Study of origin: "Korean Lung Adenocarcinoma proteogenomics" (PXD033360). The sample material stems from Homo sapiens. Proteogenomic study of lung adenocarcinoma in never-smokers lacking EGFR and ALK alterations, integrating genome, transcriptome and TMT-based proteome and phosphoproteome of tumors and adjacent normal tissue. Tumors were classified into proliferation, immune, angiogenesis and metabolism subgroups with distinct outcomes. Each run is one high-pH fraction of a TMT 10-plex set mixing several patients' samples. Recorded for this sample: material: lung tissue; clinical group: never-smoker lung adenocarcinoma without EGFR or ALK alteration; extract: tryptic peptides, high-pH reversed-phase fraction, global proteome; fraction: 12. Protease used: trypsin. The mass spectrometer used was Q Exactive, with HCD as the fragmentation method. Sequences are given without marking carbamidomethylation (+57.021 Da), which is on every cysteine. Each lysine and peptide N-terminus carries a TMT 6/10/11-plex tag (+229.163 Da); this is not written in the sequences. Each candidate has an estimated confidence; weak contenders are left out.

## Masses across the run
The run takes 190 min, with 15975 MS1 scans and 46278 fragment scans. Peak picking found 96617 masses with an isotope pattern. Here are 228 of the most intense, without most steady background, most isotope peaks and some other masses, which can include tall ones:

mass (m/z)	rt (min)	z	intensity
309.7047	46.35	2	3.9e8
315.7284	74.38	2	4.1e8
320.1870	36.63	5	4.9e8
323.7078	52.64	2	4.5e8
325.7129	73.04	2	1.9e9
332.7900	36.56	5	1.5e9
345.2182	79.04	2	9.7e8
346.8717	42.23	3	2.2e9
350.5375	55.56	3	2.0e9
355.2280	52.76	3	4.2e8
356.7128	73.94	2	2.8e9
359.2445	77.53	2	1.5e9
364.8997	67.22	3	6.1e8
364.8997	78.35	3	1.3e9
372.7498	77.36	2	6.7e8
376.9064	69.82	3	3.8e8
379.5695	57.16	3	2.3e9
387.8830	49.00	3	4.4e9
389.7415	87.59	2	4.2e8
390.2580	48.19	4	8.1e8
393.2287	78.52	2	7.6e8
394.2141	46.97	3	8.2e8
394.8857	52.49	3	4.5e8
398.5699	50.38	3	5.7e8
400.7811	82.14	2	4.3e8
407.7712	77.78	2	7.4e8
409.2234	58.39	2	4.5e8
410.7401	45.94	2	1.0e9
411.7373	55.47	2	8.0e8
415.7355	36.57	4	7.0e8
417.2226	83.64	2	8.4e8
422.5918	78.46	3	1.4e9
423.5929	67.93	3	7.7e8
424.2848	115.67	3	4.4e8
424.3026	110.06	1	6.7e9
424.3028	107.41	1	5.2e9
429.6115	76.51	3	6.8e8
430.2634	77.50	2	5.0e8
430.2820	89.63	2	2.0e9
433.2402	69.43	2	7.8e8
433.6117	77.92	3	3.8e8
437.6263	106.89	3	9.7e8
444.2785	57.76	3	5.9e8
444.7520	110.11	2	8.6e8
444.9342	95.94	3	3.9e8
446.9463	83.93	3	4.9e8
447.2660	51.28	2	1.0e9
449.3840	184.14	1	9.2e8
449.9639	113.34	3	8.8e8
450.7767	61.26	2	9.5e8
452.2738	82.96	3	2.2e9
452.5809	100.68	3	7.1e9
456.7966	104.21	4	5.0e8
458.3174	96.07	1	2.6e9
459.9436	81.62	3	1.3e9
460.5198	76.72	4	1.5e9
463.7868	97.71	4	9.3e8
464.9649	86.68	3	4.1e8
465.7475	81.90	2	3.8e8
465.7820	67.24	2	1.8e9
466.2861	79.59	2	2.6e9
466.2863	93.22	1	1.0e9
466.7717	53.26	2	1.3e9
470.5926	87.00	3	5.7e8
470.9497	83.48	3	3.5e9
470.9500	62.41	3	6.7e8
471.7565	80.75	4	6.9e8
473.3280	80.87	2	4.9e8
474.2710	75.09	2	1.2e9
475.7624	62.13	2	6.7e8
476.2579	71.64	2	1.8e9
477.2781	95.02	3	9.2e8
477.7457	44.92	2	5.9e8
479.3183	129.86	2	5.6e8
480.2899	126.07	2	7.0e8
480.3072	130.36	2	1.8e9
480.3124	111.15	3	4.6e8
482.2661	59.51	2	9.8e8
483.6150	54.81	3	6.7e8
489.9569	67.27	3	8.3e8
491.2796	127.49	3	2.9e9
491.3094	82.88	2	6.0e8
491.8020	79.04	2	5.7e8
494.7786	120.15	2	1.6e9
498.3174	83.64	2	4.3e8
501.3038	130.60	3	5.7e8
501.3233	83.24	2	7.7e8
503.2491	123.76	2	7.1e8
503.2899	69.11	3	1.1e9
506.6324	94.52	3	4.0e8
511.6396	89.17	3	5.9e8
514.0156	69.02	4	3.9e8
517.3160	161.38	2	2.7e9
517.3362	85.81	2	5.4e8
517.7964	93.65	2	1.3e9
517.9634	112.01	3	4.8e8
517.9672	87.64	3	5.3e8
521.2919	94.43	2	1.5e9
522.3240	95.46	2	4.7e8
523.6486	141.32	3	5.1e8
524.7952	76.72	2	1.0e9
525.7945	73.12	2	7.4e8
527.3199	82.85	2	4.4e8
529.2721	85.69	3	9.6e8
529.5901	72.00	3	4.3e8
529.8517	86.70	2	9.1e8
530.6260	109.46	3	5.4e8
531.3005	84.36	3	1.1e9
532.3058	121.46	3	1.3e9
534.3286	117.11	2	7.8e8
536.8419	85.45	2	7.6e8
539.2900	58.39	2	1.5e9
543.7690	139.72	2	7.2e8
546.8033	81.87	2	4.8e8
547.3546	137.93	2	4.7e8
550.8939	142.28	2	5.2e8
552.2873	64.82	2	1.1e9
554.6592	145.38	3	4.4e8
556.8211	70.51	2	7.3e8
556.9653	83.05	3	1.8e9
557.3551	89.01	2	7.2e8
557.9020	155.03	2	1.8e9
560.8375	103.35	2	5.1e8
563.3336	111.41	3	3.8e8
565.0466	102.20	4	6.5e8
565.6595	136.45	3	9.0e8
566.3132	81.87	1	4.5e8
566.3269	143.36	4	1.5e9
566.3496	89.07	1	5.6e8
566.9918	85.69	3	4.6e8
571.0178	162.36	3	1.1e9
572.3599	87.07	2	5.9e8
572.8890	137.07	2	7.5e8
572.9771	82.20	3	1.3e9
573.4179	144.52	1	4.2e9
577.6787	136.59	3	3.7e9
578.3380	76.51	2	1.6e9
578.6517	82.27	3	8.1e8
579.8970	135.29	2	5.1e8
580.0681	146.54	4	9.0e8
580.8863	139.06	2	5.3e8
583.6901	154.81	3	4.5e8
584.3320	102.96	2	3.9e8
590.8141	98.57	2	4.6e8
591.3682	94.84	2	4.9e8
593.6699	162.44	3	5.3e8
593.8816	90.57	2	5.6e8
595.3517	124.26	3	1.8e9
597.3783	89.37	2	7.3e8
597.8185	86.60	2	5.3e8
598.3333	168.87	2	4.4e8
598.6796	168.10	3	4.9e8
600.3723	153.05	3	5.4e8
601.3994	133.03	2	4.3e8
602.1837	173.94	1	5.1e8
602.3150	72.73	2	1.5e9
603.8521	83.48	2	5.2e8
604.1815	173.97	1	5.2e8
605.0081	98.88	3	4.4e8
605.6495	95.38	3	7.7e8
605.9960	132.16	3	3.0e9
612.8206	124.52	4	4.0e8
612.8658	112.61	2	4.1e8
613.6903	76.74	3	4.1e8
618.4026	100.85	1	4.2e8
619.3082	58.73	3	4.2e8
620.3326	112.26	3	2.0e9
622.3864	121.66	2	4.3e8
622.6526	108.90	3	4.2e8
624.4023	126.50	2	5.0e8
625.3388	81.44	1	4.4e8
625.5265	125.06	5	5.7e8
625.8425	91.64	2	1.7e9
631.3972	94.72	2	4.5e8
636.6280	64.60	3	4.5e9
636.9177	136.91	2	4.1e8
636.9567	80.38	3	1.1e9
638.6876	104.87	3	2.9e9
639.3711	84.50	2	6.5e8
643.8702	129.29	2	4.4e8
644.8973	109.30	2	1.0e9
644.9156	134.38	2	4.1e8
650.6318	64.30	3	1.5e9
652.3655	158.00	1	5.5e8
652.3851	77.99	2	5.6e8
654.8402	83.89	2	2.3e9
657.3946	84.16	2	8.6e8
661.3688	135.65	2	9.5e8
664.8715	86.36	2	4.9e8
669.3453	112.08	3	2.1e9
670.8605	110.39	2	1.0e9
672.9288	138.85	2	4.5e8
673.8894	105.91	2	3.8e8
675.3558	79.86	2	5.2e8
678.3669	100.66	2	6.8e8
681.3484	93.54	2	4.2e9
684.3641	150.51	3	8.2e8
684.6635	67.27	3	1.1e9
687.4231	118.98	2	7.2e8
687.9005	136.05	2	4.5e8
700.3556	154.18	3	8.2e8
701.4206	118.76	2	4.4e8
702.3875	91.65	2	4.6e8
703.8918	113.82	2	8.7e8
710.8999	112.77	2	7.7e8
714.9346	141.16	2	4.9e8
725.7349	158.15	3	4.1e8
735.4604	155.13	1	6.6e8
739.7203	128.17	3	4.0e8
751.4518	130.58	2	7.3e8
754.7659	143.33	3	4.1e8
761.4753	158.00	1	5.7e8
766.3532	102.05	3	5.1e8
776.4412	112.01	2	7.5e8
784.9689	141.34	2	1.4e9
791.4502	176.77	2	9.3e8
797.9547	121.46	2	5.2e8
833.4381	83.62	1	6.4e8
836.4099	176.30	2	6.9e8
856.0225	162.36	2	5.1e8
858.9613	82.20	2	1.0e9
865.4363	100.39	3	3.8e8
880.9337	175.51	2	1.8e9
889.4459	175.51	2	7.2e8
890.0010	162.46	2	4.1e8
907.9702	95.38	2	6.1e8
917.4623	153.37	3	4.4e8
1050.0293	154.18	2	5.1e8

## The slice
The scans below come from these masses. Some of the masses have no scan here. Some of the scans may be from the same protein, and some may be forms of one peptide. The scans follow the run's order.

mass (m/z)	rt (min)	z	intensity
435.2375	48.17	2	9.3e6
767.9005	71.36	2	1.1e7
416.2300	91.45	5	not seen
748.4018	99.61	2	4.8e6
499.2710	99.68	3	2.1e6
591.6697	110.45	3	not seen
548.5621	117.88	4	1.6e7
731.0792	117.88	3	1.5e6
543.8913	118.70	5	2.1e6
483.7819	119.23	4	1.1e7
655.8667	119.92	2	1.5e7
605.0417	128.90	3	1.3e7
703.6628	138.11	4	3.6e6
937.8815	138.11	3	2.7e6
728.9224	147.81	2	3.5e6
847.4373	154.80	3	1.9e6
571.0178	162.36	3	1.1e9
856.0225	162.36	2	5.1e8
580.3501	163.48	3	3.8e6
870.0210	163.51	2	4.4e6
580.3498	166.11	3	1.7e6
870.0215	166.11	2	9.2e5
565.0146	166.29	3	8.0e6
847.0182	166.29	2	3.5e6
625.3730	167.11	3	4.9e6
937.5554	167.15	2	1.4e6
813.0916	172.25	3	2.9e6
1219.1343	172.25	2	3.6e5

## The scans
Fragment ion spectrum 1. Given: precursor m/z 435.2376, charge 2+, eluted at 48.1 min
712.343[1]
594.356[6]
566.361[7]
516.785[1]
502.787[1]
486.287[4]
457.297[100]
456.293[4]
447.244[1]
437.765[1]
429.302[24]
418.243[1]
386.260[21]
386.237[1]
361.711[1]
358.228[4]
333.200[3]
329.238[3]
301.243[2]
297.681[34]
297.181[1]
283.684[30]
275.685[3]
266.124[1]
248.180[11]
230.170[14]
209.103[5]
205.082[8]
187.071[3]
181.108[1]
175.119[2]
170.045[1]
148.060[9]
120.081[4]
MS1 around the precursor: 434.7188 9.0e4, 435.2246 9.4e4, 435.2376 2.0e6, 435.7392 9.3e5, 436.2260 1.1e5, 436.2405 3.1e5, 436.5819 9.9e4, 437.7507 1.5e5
Peak identities: 148.060 is y1 +E | 205.082 is y2 +G | 329.238 is b1 +V | 386.260 is b2 +G | 457.297 is b3 +A | 594.356 is b4 +H | 297.681 is b4++ | 333.200 is b5++ +A | 361.711 is b6++ +G | 187.071 is y2-H2O | 301.243 is a1 | 429.302 is a3 | 566.361 is a4 | 181.108 is int. AH-CO | 209.103 is int. AH | 266.124 is int. GAH | 230.170 is cleaved tag
Match: VGAHAGE (near certain, 98%)
From: Hemoglobin subunit alpha (HBA1, P69905) (or a close relative)

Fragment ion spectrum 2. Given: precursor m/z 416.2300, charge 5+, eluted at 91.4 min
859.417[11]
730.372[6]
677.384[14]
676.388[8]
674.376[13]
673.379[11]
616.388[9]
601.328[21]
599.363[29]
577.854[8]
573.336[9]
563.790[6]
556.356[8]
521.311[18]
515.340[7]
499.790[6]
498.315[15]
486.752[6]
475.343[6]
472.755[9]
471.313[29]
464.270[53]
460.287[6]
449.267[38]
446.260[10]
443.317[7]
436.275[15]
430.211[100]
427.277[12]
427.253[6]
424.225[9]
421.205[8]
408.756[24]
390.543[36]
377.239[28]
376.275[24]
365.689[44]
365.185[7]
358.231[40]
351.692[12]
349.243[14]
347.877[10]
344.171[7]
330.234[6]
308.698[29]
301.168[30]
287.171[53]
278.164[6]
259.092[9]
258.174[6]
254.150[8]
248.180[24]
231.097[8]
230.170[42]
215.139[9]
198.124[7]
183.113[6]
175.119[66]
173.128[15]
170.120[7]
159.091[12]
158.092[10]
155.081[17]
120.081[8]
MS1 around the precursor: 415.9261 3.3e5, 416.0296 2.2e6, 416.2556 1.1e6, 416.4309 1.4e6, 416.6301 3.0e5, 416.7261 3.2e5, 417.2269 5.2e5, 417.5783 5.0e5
Peak identities: 175.119 is y1 +R | 515.340 is y4 +ALR | 258.174 is y4++ | 616.388 is y5 +T | 308.698 is y5++ | 358.231 is y6++ +V | 408.756 is y7++ +T | 674.376 is y12++ | 377.239 is b1 +F | 464.270 is b2 +S | 601.328 is b3 +H | 301.168 is b3++ | 730.372 is b4 +E | 365.689 is b4++ | 859.417 is b5 +E | 430.211 is b5++ | 486.752 is b6++ +I | 158.092 is y1-NH3 | 427.277 is y3-NH3 | 498.315 is y4-NH3 | 599.363 is y5-NH3 | 446.260 is b2-H2O | 421.205 is b5-H2O++ | 349.243 is a1 | 436.275 is a2 | 573.336 is a3 | 231.097 is int. EE-CO | 259.092 is int. EE | 120.081 is imm(F) | 230.170 is cleaved tag
Match: FSHEEIAM(ox)ATVTALRR (very likely, 90%)
From: Fructose-bisphosphate aldolase A (ALDOA, P04075)

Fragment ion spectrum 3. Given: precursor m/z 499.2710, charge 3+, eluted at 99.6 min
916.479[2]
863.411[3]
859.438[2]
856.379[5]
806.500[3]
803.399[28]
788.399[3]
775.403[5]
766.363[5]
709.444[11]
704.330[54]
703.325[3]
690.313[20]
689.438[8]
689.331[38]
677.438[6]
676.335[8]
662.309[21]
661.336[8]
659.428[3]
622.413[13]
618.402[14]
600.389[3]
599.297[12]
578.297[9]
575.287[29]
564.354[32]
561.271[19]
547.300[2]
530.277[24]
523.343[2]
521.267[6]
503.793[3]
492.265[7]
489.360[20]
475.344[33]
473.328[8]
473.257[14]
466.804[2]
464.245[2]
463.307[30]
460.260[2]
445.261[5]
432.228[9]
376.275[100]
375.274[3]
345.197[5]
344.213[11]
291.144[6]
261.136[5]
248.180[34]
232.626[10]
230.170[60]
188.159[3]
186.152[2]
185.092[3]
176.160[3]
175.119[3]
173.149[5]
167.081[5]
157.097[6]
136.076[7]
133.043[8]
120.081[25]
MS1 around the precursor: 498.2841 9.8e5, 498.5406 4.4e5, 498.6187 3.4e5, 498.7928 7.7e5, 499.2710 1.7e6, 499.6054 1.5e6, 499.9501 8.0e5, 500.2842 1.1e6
Peak identities: 376.275 is y1 +K | 475.344 is y2 +V | 622.413 is y3 +F | 709.444 is y4 +S | 806.500 is y5 +P | 344.213 is b1 +N | 473.257 is b2 +E | 530.277 is b3 +G | 690.313 is b4 +C | 856.379 is b6-H2O | 445.261 is a2 | 662.309 is a4 | 120.081 is imm(F) | 133.043 is imm(C(cam)) | 230.170 is cleaved tag
Match: NEGCPSFVK (near certain, 99%)
From: THO complex subunit 1 (THOC1, Q96FV9)

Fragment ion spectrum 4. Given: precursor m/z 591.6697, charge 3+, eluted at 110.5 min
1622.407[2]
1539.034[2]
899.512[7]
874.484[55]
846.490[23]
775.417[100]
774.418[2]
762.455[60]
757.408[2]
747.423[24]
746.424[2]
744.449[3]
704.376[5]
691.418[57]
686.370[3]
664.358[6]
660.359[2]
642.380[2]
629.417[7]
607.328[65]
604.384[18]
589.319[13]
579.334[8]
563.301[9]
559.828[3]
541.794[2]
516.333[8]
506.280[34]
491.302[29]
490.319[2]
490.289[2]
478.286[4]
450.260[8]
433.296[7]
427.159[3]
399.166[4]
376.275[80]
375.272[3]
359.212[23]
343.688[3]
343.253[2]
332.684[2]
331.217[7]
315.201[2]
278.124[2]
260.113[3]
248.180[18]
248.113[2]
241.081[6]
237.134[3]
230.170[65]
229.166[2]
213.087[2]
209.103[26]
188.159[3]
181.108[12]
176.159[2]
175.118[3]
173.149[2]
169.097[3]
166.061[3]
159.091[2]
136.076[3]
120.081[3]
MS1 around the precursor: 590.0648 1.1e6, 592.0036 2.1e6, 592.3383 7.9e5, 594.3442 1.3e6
Peak identities: 376.275 is y1 +K | 491.302 is y2 +D | 604.384 is y3 +L | 691.418 is y4 +S | 762.455 is y5 +A | 899.512 is y6 +H | 450.260 is y6++ | 359.212 is b1 +E | 506.280 is b2 +F | 607.328 is b3 +T | 704.376 is b4 +P | 775.417 is b5 +A | 874.484 is b6 +V | 541.794 is b8++ +HA | 744.449 is y5-H2O | 589.319 is b3-H2O | 686.370 is b4-H2O | 757.408 is b5-H2O | 331.217 is a1 | 478.286 is a2 | 579.334 is a3 | 747.423 is a5 | 846.490 is a6 | 169.097 is int. PA | 181.108 is int. HA-CO | 209.103 is int. HA | 237.134 is int. VH | 120.081 is imm(F) | 230.170 is cleaved tag
Match: EFTPAVHASLDK (near certain, 99%)
From: Hemoglobin subunit alpha (HBA1, P69905) (or a close relative)

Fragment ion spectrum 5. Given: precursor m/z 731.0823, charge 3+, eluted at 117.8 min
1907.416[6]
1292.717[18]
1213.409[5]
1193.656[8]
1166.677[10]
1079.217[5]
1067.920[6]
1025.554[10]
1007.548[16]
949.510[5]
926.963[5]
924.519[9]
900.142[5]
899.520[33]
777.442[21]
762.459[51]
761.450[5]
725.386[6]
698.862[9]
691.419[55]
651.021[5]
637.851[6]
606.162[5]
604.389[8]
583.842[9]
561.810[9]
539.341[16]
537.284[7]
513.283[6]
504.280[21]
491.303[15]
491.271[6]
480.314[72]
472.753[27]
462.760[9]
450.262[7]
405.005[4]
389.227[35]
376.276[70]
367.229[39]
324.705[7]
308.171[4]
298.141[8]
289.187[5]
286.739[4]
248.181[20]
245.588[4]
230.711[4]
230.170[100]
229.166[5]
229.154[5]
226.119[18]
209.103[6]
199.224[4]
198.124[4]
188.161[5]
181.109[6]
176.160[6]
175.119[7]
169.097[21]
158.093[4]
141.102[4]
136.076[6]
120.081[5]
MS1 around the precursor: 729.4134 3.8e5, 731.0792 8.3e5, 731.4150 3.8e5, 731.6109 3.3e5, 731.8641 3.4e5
Compared with scan 4, this peptide measures about 418.24 Da heavier. Shared peaks include that scan's y1, y2, y3, y4, y5, y6 and y6++. Shifted by that mass: that scan's b1 to 777.442 (b5 here), b2 to 924.519 (b6 here), b3 to 1025.554 (b7 here), b5 to 1193.656 (b9 here), b6 to 1292.717 (b10 here).
Peak identities: 376.276 is y1 +K | 491.303 is y2 +D | 604.389 is y3 +L | 691.419 is y4 +S | 762.459 is y5 +A | 899.520 is y6 +H | 450.262 is y6++ | 1166.677 is y9 +PAV | 583.842 is y9++ | 367.229 is b1 +H | 480.314 is b2 +L | 289.187 is b3++ +P | 324.705 is b4++ +A | 777.442 is b5 +E | 389.227 is b5++ | 924.519 is b6 +F | 462.760 is b6++ | 1025.554 is b7 +T | 513.283 is b7++ | 561.810 is b8++ +P | 1193.656 is b9 +A | 1292.717 is b10 +V | 1007.548 is b7-H2O | 504.280 is b7-H2O++ | 637.851 is b10-H2O++ | 141.102 is int. PA-CO | 169.097 is int. PA | 181.109 is int. HA-CO | 209.103 is int. HA | 298.141 is int. PAE | 308.171 is int. AVH | 120.081 is imm(F) | 230.170 is cleaved tag
Match: HLPAEFTPAVHASLDK (near certain, 99%)
From: Hemoglobin subunit alpha (HBA1, P69905) (or a close relative)

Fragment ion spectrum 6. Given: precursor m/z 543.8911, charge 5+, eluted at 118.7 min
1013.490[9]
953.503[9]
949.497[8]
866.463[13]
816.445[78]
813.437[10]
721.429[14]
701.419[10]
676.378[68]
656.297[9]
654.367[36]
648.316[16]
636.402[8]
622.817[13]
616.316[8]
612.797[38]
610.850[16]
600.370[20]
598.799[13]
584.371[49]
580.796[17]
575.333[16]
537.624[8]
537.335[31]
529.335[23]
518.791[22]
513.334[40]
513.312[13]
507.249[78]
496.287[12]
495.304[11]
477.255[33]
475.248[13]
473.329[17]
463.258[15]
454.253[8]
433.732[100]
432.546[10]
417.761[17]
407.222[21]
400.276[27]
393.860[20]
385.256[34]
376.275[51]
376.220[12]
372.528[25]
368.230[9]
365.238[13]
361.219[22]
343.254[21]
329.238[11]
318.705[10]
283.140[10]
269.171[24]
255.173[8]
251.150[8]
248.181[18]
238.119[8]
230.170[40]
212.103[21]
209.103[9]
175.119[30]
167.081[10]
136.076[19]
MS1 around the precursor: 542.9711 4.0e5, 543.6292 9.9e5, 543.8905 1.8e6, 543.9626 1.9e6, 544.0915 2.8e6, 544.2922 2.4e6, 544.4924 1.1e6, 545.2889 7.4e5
Peak identities: 376.275 is y1 +K | 513.334 is y2 +H | 584.371 is y3 +A | 721.429 is y4 +H | 361.219 is y4++ | 417.761 is y5++ +L | 518.791 is y7++ +SD | 575.333 is y8++ +L | 610.850 is y9++ +A | 654.367 is y10++ +S | 329.238 is b1 +V | 400.276 is b2 +A | 537.335 is b3 +H | 269.171 is b3++ | 636.402 is b4 +V | 318.705 is b4++ | 376.220 is b5++ +D | 866.463 is b6 +D | 433.732 is b6++ | 1013.490 is b7 +M(ox) | 507.249 is b7++ | 612.797 is b9++ +PN | 648.316 is b10++ +A | 949.497 is b7-CH4SO | 209.103 is int. AH | 212.103 is int. PN | 251.150 is int. LH | 283.140 is int. PNA | 230.170 is cleaved tag
Match: VAHVDDM(ox)PNALSALSDLHAHK (near certain, 99%)
From: Hemoglobin subunit alpha (HBA1, P69905) (or a close relative)

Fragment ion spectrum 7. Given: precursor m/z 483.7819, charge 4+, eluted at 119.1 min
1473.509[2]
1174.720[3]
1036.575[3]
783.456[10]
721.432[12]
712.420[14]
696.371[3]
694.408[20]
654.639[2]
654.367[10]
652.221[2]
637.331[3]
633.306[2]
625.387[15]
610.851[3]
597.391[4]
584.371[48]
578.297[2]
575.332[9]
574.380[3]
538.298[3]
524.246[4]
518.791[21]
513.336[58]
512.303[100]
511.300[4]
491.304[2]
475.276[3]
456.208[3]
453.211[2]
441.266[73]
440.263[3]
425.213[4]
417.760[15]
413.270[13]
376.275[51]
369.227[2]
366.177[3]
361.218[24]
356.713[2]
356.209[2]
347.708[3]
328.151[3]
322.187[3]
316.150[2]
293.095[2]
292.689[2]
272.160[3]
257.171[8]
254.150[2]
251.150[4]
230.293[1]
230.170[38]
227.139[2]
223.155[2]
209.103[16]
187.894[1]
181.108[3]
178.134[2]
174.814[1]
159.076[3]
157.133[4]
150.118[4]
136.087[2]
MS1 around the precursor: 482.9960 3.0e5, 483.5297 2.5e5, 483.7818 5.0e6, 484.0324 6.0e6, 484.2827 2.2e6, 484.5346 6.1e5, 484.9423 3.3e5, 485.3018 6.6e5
Against scan 6, this peptide measures about 783.32 Da lighter. The peaks in common include that scan's y3, y4, y4++, y5++, y7++, y8++, y9++ and y10++.
Peak identities: 376.275 is y1 +K | 513.336 is y2 +H | 257.171 is y2++ | 584.371 is y3 +A | 292.689 is y3++ | 721.432 is y4 +H | 361.218 is y4++ | 417.760 is y5++ +L | 475.276 is y6++ +D | 1036.575 is y7 +S | 518.791 is y7++ | 575.332 is y8++ +L | 610.851 is y9++ +A | 654.367 is y10++ +S | 441.266 is b2 +PN | 512.303 is b3 +A | 625.387 is b4 +L | 712.420 is b5 +S | 783.456 is b6 +A | 694.408 is b5-H2O | 413.270 is a2 | 597.391 is a4 | 159.076 is int. SA | 181.108 is int. HA-CO | 209.103 is int. HA | 223.155 is int. LH-CO | 251.150 is int. LH | 254.150 is int. ALS-H2O | 272.160 is int. ALS | 316.150 is int. LSD | 322.187 is int. LHA | 366.177 is int. DLH | 453.211 is int. SDLH | 230.170 is cleaved tag
Match: PNALSALSDLHAHK (near certain, 99%)
From: Hemoglobin subunit alpha (HBA1, P69905) (or a close relative)

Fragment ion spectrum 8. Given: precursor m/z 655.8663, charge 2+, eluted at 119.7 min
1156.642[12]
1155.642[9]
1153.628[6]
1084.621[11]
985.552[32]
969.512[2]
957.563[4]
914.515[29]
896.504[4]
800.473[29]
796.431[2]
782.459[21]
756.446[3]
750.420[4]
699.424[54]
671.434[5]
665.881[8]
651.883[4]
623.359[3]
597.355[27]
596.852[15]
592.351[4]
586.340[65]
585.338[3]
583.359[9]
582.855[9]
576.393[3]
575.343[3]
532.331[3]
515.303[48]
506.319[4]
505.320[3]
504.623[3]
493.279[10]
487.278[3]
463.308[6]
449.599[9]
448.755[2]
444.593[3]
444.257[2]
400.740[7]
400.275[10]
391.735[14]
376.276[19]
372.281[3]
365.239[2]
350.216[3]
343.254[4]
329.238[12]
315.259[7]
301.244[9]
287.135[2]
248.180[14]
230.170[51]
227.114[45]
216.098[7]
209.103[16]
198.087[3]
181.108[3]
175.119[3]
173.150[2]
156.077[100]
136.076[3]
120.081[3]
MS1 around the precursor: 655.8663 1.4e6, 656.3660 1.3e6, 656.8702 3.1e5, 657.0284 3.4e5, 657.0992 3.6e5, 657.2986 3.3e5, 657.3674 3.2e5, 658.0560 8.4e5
Peak identities: 156.077 is y1 +H | 227.114 is y2 +A | 796.431 is y8 | 329.238 is b1 +V | 400.275 is b2 +A | 515.303 is b3 +D | 586.340 is b4 +A | 699.424 is b5 +L | 800.473 is b6 +T | 914.515 is b7 +N | 985.552 is b8 +A | 1084.621 is b9 +V | 209.103 is y2-H2O | 782.459 is b6-H2O | 896.504 is b7-H2O | 301.244 is a1 | 372.281 is a2 | 671.434 is a5 | 957.563 is a8 | 198.087 is int. TN-H2O | 216.098 is int. TN | 287.135 is int. TNA | 230.170 is cleaved tag
Match: VADALTNAVAH (near certain, 99%)
From: Hemoglobin subunit alpha (HBA1, P69905) (or a close relative)

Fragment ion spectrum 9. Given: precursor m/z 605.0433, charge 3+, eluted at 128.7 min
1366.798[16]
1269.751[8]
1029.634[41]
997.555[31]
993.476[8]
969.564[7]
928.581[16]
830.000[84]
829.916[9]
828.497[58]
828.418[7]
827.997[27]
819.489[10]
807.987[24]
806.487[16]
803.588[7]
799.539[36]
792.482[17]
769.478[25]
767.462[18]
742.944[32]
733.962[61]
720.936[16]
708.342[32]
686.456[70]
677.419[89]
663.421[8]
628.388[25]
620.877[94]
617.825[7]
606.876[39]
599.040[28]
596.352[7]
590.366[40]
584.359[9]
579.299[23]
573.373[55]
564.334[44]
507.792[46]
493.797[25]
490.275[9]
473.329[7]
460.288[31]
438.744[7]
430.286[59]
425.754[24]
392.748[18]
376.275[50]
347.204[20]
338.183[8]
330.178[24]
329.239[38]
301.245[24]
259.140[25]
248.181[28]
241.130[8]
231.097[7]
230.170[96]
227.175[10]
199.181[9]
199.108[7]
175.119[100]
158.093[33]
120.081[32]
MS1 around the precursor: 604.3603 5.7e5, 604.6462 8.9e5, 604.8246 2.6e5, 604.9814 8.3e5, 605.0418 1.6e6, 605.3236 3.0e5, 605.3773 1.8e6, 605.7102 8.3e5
Peak identities: 175.119 is y1 +R | 347.204 is y3 +AT | 460.288 is y4 +L | 573.373 is y5 +I | 686.456 is y6 +I | 799.539 is y7 +I | 928.581 is y8 +E | 1029.634 is y9 +T | 742.944 is y13++ | 329.239 is b1 +V | 430.286 is b2 +T | 628.388 is b4 +PT | 392.748 is b5++ +R | 507.792 is b7++ +TE | 564.334 is b8++ +I | 620.877 is b9++ +I | 677.419 is b10++ +I | 733.962 is b11++ +L | 769.478 is b12++ +A | 158.093 is y1-NH3 | 259.140 is y2-NH3 | 330.178 is y3-NH3 | 584.359 is y10-H2O++ | 1269.751 is y11-NH3 | 1366.798 is y12-NH3 | 767.462 is b5-NH3 | 997.555 is b7-NH3 | 301.245 is a1 | 599.040 is precursor-H2O+++ | 199.108 is int. TP | 199.181 is int. II-CO | 227.175 is int. II | 231.097 is int. TE | 230.170 is cleaved tag
Match: VTPTRTEIIILATR (near certain, 99%)
From: Small ribosomal subunit protein uS3 (RPS3, P23396)

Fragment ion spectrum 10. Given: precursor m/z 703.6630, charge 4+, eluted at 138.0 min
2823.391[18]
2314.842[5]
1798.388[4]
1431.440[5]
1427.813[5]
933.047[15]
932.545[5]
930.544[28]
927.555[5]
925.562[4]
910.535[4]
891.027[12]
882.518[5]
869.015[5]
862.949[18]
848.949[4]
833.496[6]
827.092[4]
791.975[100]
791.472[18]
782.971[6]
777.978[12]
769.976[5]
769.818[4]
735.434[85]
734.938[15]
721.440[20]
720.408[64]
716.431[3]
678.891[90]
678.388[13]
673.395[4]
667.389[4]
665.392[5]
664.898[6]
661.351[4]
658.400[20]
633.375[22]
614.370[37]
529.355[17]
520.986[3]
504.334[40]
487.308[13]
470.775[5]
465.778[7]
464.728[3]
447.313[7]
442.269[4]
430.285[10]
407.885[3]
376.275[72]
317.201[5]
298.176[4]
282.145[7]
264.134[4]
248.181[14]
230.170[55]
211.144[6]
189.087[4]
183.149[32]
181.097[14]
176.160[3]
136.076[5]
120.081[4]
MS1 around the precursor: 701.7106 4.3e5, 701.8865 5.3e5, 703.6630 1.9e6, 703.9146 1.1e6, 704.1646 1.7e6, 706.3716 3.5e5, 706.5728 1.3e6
Peak identities: 376.275 is y1 +K | 504.334 is y2 +Q | 633.375 is y3 +E | 720.408 is y4 +S | 833.496 is y5 +I | 930.544 is y6 +P | 465.778 is y6++ | 317.201 is b1 +S | 430.285 is b2 +I | 529.355 is b3 +V | 658.400 is b4 +E | 614.370 is b7++ +PKD | 678.891 is b8++ +E | 735.434 is b9++ +I | 791.975 is b10++ +L | 891.027 is b12++ +PT | 487.308 is y2-NH3 | 782.971 is b10-H2O++ | 882.518 is b12-NH3++ | 932.545 is b13-H2O++ | 183.149 is int. LP-CO | 211.144 is int. LP | 298.176 is int. PIS | 230.170 is cleaved tag
Match: SIVEPKDEILPTTPISEQK (near certain, 99%)
From: Small ribosomal subunit protein uS3 (RPS3, P23396)

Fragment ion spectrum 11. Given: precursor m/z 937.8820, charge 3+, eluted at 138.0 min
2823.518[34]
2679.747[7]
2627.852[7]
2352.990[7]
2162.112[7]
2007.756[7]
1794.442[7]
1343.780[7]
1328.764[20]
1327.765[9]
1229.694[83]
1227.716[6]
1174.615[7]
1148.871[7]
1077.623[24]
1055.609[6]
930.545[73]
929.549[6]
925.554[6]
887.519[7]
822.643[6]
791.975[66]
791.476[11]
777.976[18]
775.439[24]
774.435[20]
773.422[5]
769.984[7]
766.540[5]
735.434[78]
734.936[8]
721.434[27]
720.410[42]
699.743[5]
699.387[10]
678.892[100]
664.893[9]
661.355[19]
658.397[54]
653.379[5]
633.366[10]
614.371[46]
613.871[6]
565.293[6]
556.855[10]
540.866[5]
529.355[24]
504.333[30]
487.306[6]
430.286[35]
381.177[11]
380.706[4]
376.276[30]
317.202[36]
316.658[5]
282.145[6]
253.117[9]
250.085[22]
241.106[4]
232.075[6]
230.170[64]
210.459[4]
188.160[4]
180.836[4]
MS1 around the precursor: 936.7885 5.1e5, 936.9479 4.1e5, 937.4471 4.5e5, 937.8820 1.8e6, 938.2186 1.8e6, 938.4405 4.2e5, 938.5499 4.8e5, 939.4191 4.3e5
Same neutral mass as scan 10, in a different charge state and at about the same time. Recurring here: scan 10's b7++, b8++, b9++, b10++, y1, y2, y4 and y6.
Peak identities: 376.276 is y1 +K | 504.333 is y2 +Q | 720.410 is y4 +SE | 930.545 is y6 +PI | 1229.694 is y9 +PTT | 1077.623 is y15++ | 317.202 is b1 +S | 430.286 is b2 +I | 529.355 is b3 +V | 658.397 is b4 +E | 556.855 is b6++ +PK | 614.371 is b7++ +D | 678.892 is b8++ +E | 735.434 is b9++ +I | 791.975 is b10++ +L | 487.306 is y2-NH3 | 699.387 is int. EPKD | 925.554 is int. PKDEIL | 230.170 is cleaved tag
Match: SIVEPKDEILPTTPISEQK (near certain, 99%)
From: Small ribosomal subunit protein uS3 (RPS3, P23396)

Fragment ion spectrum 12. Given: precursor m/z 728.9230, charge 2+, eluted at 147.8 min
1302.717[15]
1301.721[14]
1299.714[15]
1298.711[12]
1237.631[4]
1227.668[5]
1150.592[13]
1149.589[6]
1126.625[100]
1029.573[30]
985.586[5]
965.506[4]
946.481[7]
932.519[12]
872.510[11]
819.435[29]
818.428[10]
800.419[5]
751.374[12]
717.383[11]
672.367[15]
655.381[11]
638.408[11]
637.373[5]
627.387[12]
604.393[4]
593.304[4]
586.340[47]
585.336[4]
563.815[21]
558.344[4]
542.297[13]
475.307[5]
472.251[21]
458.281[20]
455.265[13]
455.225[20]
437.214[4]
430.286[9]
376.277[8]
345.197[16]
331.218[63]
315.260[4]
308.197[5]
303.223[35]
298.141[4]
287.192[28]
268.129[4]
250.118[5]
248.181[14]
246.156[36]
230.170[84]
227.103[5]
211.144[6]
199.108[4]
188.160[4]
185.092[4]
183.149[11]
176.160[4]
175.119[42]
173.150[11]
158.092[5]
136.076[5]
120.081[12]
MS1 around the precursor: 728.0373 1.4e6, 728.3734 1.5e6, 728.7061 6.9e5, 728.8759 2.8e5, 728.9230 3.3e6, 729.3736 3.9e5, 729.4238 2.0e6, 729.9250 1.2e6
Peak identities: 175.119 is y1 +R | 246.156 is y2 +A | 472.251 is y4 +PE | 585.336 is y5 +L | 672.367 is y6 +S | 819.435 is y7 +F | 932.519 is y8 +L | 1029.573 is y9 +P | 1126.625 is y10 +P | 563.815 is y10++ | 331.218 is b1 +T | 638.408 is b4 +PPL | 872.510 is b6 +FS | 985.586 is b7 +L | 158.092 is y1-NH3 | 455.225 is y4-NH3 | 303.223 is a1 | 183.149 is int. PL-CO | 199.108 is int. PE-CO | 211.144 is int. PL | 227.103 is int. PE | 298.141 is int. PEA | 308.197 is int. PPL | 455.265 is int. PPLF | 542.297 is int. PPLFS | 655.381 is int. PPLFSL | 120.081 is imm(F) | 230.170 is cleaved tag
Match: TPPLFSLPEAR (near certain, 99%)
From: THO complex subunit 1 (THOC1, Q96FV9)

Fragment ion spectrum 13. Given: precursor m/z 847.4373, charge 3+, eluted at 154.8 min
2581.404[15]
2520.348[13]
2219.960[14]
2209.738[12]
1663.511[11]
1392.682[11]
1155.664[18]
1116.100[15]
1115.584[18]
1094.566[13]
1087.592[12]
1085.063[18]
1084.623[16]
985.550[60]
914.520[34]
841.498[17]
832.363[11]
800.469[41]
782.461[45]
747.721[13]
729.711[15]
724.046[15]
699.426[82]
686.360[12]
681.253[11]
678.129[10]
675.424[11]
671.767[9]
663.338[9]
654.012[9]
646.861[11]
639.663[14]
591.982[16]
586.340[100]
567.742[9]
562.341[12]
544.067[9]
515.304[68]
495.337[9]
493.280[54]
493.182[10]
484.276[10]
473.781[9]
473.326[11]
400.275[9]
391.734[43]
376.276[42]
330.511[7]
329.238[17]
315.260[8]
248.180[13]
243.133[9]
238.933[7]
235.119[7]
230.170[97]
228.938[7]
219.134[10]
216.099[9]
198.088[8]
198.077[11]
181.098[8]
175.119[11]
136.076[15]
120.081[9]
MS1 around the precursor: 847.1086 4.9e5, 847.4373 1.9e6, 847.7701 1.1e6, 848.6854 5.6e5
Compared with scan 8, the neutral mass is about 1229.57 Da heavier. The peaks in common include scan 8's b2, b3, b4, b5, b6, b7, b8 and b9.
Peak identities: 219.134 is y2 +LS | 329.238 is b1 +V | 400.275 is b2 +A | 515.304 is b3 +D | 586.340 is b4 +A | 699.426 is b5 +L | 800.469 is b6 +T | 914.520 is b7 +N | 985.550 is b8 +A | 1084.623 is b9 +V | 1155.664 is b10 +A | 646.861 is b11++ +H | 1392.682 is y14-CH4SO | 782.461 is b6-H2O | 230.170 is cleaved tag
Match: VADALTNAVAHVDDM(ox)PNALSALS (very likely, 90%); else VADALTNAVAHVDDMP(ox)NALSALS (long shot, 10%)
From: Hemoglobin subunit alpha (HBA1, P69905) (or a close relative)

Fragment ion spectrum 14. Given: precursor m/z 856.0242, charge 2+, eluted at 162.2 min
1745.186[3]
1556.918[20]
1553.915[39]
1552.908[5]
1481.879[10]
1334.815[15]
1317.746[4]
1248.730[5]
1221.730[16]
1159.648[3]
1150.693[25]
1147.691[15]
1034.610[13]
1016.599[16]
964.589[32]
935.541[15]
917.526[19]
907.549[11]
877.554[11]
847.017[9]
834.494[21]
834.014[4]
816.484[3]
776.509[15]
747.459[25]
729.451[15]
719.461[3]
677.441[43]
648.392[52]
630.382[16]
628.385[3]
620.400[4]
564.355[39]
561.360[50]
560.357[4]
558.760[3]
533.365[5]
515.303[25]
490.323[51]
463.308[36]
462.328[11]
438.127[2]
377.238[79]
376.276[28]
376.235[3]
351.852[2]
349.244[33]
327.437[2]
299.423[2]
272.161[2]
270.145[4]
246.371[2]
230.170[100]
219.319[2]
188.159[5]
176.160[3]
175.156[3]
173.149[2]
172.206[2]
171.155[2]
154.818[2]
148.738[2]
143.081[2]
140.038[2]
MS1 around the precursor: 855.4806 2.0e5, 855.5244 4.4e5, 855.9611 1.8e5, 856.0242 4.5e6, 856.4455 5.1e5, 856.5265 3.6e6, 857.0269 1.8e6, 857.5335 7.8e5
Peak identities: 376.276 is y1 +K | 463.308 is y2 +S | 564.355 is y3 +T | 677.441 is y4 +L | 776.509 is y5 +V | 877.554 is y6 +T | 964.589 is y7 +S | 1150.693 is y9 +SV | 1221.730 is y10 +A | 1334.815 is y11 +L | 377.238 is b1 +F | 490.323 is b2 +L | 561.360 is b3 +A | 648.392 is b4 +S | 747.459 is b5 +V | 834.494 is b6 +S | 935.541 is b7 +T | 1034.610 is b8 +V | 1147.691 is b9 +L | 1248.730 is b10 +T | 630.382 is b4-H2O | 729.451 is b5-H2O | 816.484 is b6-H2O | 917.526 is b7-H2O | 1016.599 is b8-H2O | 349.244 is a1 | 462.328 is a2 | 533.365 is a3 | 620.400 is a4 | 719.461 is a5 | 907.549 is a7 | 847.017 is precursor-H2O++ | 272.161 is int. LAS | 230.170 is cleaved tag
Match: FLASVSTVLTSK (near certain, 99%)
From: Hemoglobin subunit alpha (HBA1, P69905) (or a close relative)

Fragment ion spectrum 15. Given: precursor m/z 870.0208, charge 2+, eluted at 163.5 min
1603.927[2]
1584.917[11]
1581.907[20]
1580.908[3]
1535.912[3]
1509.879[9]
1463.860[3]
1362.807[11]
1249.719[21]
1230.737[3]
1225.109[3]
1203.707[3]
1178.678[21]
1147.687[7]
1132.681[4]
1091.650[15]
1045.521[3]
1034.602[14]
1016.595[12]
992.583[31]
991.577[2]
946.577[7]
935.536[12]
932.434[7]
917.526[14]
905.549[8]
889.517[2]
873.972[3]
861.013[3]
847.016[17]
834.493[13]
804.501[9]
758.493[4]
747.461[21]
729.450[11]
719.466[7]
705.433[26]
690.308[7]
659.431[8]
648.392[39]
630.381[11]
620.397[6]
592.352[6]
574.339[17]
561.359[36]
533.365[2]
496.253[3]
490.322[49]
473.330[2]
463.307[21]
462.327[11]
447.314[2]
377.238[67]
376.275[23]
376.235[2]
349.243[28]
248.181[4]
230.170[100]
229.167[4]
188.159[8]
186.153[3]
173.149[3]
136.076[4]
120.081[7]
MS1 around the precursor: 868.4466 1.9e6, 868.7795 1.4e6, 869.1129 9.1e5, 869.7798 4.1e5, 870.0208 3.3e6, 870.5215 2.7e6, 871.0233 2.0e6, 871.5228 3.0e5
Against scan 14, the neutral mass is about 27.99 Da heavier. Shared peaks include scan 14's b4, b5, b6, b7, b8, b9, y1 and y2. Shifted by that mass: scan 14's y3 to 592.352, y4 to 705.433, y5 to 804.501, y6 to 905.549, y7 to 992.583.
Peak identities: 376.275 is y1 +K | 463.307 is y2 +S | 592.352 is y3 +T(fo) | 705.433 is y4 +L | 804.501 is y5 +V | 905.549 is y6 +T | 992.583 is y7 +S | 1091.650 is y8 +V | 1178.678 is y9 +S | 1249.719 is y10 +A | 1362.807 is y11 +L | 377.238 is b1 +F | 490.322 is b2 +L | 561.359 is b3 +A | 648.392 is b4 +S | 747.461 is b5 +V | 834.493 is b6 +S | 935.536 is b7 +T | 1034.602 is b8 +V | 1147.687 is b9 +L | 574.339 is y3-H2O | 630.381 is b4-H2O | 729.450 is b5-H2O | 917.526 is b7-H2O | 1016.595 is b8-H2O | 349.243 is a1 | 462.327 is a2 | 533.365 is a3 | 620.397 is a4 | 719.466 is a5 | 861.013 is precursor-H2O++ | 120.081 is imm(F) | 230.170 is cleaved tag
Match: FLASVSTVLT(fo)SK (very likely, 90%)
From: Hemoglobin subunit alpha (HBA1, P69905) (or a close relative)

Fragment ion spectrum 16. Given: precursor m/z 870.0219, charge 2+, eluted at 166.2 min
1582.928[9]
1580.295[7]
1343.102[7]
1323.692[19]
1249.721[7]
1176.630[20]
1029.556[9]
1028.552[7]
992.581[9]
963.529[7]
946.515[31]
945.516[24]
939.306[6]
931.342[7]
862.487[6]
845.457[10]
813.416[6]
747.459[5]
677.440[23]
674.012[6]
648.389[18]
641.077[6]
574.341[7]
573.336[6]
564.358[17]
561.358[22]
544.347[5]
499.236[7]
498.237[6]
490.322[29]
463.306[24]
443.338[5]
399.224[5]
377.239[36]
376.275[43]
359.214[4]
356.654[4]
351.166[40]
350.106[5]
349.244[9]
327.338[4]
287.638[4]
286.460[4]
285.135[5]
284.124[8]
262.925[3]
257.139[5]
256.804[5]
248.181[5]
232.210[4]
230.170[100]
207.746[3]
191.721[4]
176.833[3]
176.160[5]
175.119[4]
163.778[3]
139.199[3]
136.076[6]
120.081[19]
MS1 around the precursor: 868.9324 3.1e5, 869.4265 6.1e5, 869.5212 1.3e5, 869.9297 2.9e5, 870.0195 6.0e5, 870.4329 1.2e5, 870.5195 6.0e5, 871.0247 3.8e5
The same precursor as scan 15, but 3 min later. A modification may sit on another residue here, which would move the fragments between the two sites. Shared peaks include that scan's b2, b3, b4, b5, y1, y2, y7 and y10.
Peak identities: 376.275 is y1 +K | 463.306 is y2 +S | 564.358 is y3 +T | 677.440 is y4 +L | 992.581 is y7 +S(fo)TV | 1249.721 is y10 +ASV | 377.239 is b1 +F | 490.322 is b2 +L | 561.358 is b3 +A | 648.389 is b4 +S | 747.459 is b5 +V | 862.487 is b6 +S(fo) | 963.529 is b7 +T | 945.516 is b7-H2O | 349.244 is a1 | 120.081 is imm(F) | 230.170 is cleaved tag
Match: FLASVS(fo)TVLTSK (very likely, 85%)
From: Hemoglobin subunit alpha (HBA1, P69905) (or a close relative)

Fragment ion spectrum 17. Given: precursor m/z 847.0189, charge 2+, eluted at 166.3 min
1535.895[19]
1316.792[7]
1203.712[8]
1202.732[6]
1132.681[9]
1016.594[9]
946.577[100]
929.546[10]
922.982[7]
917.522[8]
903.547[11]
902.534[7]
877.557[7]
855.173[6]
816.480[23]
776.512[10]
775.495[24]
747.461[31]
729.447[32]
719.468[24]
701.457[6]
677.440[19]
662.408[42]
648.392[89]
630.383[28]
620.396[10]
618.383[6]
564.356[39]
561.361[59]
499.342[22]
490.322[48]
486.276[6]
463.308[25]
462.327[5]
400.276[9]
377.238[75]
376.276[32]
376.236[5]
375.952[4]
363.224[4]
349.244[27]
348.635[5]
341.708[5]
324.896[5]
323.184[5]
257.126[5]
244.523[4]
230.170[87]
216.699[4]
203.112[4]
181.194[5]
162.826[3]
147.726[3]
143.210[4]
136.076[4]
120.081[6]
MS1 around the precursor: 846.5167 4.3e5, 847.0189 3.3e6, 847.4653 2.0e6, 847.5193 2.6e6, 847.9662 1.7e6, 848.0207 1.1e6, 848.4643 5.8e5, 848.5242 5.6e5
Against scan 14, the neutral mass is about 18.01 Da lighter. Shared peaks include scan 14's b4, b5, y1, y2, y3, y4, y5 and y6. Shifted by that mass: scan 14's b6 to 816.480, b7 to 917.522, b8 to 1016.594, y7 to 946.577, y9 to 1132.681.
Peak identities: 376.276 is y1 +K | 463.308 is y2 +S | 564.356 is y3 +T | 677.440 is y4 +L | 776.512 is y5 +V | 877.557 is y6 +T | 946.577 is y7 +S(-h2o) | 1132.681 is y9 +SV | 1203.712 is y10 +A | 1316.792 is y11 +L | 377.238 is b1 +F | 490.322 is b2 +L | 561.361 is b3 +A | 648.392 is b4 +S | 747.461 is b5 +V | 816.480 is b6 +S(-h2o) | 917.522 is b7 +T | 1016.594 is b8 +V | 929.546 is y7-NH3 | 630.383 is b4-H2O | 729.447 is b5-H2O | 349.244 is a1 | 462.327 is a2 | 620.396 is a4 | 719.468 is a5 | 120.081 is imm(F) | 230.170 is cleaved tag
Match: FLASVS(-h2o)TVLTSK (very likely, 90%)
From: Hemoglobin subunit alpha (HBA1, P69905) (or a close relative)

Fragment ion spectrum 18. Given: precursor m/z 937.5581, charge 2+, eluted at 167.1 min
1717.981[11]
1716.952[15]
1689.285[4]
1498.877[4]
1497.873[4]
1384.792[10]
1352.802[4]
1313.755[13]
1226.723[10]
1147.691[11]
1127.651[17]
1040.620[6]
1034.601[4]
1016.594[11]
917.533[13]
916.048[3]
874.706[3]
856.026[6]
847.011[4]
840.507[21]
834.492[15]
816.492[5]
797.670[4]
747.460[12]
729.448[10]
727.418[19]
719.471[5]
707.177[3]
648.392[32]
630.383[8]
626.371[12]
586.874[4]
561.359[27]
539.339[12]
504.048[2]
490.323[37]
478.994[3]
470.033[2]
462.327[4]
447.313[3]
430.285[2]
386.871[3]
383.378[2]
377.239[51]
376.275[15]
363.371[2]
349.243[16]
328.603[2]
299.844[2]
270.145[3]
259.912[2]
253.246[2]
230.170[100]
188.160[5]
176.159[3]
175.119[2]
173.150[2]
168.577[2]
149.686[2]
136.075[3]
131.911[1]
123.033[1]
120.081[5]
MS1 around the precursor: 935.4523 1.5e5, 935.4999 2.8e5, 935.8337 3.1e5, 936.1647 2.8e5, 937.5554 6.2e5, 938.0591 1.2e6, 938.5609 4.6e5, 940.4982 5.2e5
Against scan 14, this peptide measures about 163.07 Da heavier. Recurring here: scan 14's b1, b2, b3, b4, b5, b6, b8 and b9. Moved by the same mass: that scan's y1 to 539.339 (y2 here), y2 to 626.371 (y3 here), y3 to 727.418 (y4 here), y4 to 840.507 (y5 here), y6 to 1040.620 (y7 here).
Peak identities: 539.339 is y2 +KY | 626.371 is y3 +S | 727.418 is y4 +T | 840.507 is y5 +L | 1040.620 is y7 +TV | 1127.651 is y8 +S | 1226.723 is y9 +V | 1313.755 is y10 +S | 1384.792 is y11 +A | 1497.873 is y12 +L | 377.239 is b1 +F | 490.323 is b2 +L | 561.359 is b3 +A | 648.392 is b4 +S | 747.460 is b5 +V | 834.492 is b6 +S | 1034.601 is b8 +TV | 1147.691 is b9 +L | 847.011 is b12++ +TSK | 630.383 is b4-H2O | 729.448 is b5-H2O | 917.533 is b7-H2O | 1016.594 is b8-H2O | 349.243 is a1 | 462.327 is a2 | 120.081 is imm(F) | 136.075 is imm(Y) | 230.170 is cleaved tag | 1498.877 is y12 iso1
Match: FLASVSTVLTSKY (near certain, 99%)
From: Hemoglobin subunit alpha (HBA1, P69905) (or a close relative)

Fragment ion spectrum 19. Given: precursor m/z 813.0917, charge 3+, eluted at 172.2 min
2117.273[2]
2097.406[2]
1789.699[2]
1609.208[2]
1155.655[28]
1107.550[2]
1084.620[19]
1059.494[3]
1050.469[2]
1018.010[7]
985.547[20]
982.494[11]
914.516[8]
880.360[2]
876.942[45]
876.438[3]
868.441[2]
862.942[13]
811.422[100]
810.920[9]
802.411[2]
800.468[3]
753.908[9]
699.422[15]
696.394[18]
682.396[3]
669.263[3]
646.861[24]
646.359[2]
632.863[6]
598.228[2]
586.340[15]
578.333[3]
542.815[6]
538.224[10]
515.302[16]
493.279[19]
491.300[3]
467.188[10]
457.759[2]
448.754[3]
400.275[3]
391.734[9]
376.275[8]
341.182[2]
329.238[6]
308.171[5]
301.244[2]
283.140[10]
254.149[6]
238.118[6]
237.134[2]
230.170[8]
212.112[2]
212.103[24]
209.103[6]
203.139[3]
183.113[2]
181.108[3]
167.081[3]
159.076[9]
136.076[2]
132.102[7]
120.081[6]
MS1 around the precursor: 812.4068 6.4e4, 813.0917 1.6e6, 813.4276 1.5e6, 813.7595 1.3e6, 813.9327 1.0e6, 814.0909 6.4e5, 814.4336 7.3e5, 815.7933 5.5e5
Against scan 8, the neutral mass is about 1126.54 Da heavier. The peaks in common include that scan's b2, b3, b4, b5, b6, b7, b8 and b9.
Peak identities: 132.102 is y1 +L | 203.139 is y2 +A | 329.238 is b1 +V | 400.275 is b2 +A | 515.302 is b3 +D | 586.340 is b4 +A | 699.422 is b5 +L | 800.468 is b6 +T | 914.516 is b7 +N | 985.547 is b8 +A | 1084.620 is b9 +V | 1155.655 is b10 +A | 646.861 is b11++ +H | 696.394 is b12++ +V | 753.908 is b13++ +D | 811.422 is b14++ +D | 876.942 is b15++ +M | 982.494 is b17++ +PN | 1018.010 is b18++ +A | 802.411 is b14-H2O++ | 301.244 is a1 | 159.076 is int. SA | 181.108 is int. AH-CO | 209.103 is int. AH | 212.103 is int. PN | 237.134 is int. HV | 283.140 is int. PNA | 308.171 is int. VAH | 467.188 is int. HVDD | 230.170 is cleaved tag
Match: VADALTNAVAHVDDMPNALSAL (near certain, 99%)
From: Hemoglobin subunit alpha (HBA1, P69905) (or a close relative)

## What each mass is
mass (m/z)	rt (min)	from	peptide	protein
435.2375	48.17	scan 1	VGAHAGE	HBA1 (or a close relative)
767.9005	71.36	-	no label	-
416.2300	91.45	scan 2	FSHEEIAM(ox)ATVTALRR	ALDOA
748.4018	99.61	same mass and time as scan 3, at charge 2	NEGCPSFVK	THOC1
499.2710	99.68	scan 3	NEGCPSFVK	THOC1
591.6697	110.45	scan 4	EFTPAVHASLDK	HBA1 (or a close relative)
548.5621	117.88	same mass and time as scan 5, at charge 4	HLPAEFTPAVHASLDK	HBA1 (or a close relative)
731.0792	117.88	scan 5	HLPAEFTPAVHASLDK	HBA1 (or a close relative)
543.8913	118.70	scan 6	VAHVDDM(ox)PNALSALSDLHAHK	HBA1 (or a close relative)
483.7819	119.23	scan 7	PNALSALSDLHAHK	HBA1 (or a close relative)
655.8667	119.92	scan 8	VADALTNAVAH	HBA1 (or a close relative)
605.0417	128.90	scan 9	VTPTRTEIIILATR	RPS3
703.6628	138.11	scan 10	SIVEPKDEILPTTPISEQK	RPS3
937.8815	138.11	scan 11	SIVEPKDEILPTTPISEQK	RPS3
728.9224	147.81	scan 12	TPPLFSLPEAR	THOC1
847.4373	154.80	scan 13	VADALTNAVAHVDDM(ox)PNALSALS (site uncertain)	HBA1 (or a close relative)
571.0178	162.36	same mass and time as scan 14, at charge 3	FLASVSTVLTSK	HBA1 (or a close relative)
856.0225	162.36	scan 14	FLASVSTVLTSK	HBA1 (or a close relative)
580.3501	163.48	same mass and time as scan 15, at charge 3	FLASVSTVLT(fo)SK	HBA1 (or a close relative)
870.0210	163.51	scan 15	FLASVSTVLT(fo)SK	HBA1 (or a close relative)
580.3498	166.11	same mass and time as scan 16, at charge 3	FLASVS(fo)TVLTSK	HBA1 (or a close relative)
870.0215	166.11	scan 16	FLASVS(fo)TVLTSK	HBA1 (or a close relative)
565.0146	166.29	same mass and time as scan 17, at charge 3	FLASVS(-h2o)TVLTSK	HBA1 (or a close relative)
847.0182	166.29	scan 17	FLASVS(-h2o)TVLTSK	HBA1 (or a close relative)
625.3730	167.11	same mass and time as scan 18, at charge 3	FLASVSTVLTSKY	HBA1 (or a close relative)
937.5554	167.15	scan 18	FLASVSTVLTSKY	HBA1 (or a close relative)
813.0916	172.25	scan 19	VADALTNAVAHVDDMPNALSAL	HBA1 (or a close relative)
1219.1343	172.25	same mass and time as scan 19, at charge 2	VADALTNAVAHVDDMPNALSAL	HBA1 (or a close relative)

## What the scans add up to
- Scans 1, 4, 5, 6, 7, 8, 13, 14, 15, 16, 17, 18 and 19: 10 peptides of Hemoglobin subunit alpha (HBA1, P69905). These scans cover residues 18-24, 63-91 and 113-141 of its 142 residues. 1 of the peptides could also come from a close relative.
- Scans 3 and 12: 2 peptides of THO complex subunit 1 (THOC1, Q96FV9). These scans cover residues 4-14 and 393-401 of its 657 residues.
- Scans 9, 10 and 11: 2 peptides of Small ribosomal subunit protein uS3 (RPS3, P23396). These scans cover residues 41-54 and 209-227 of its 243 residues.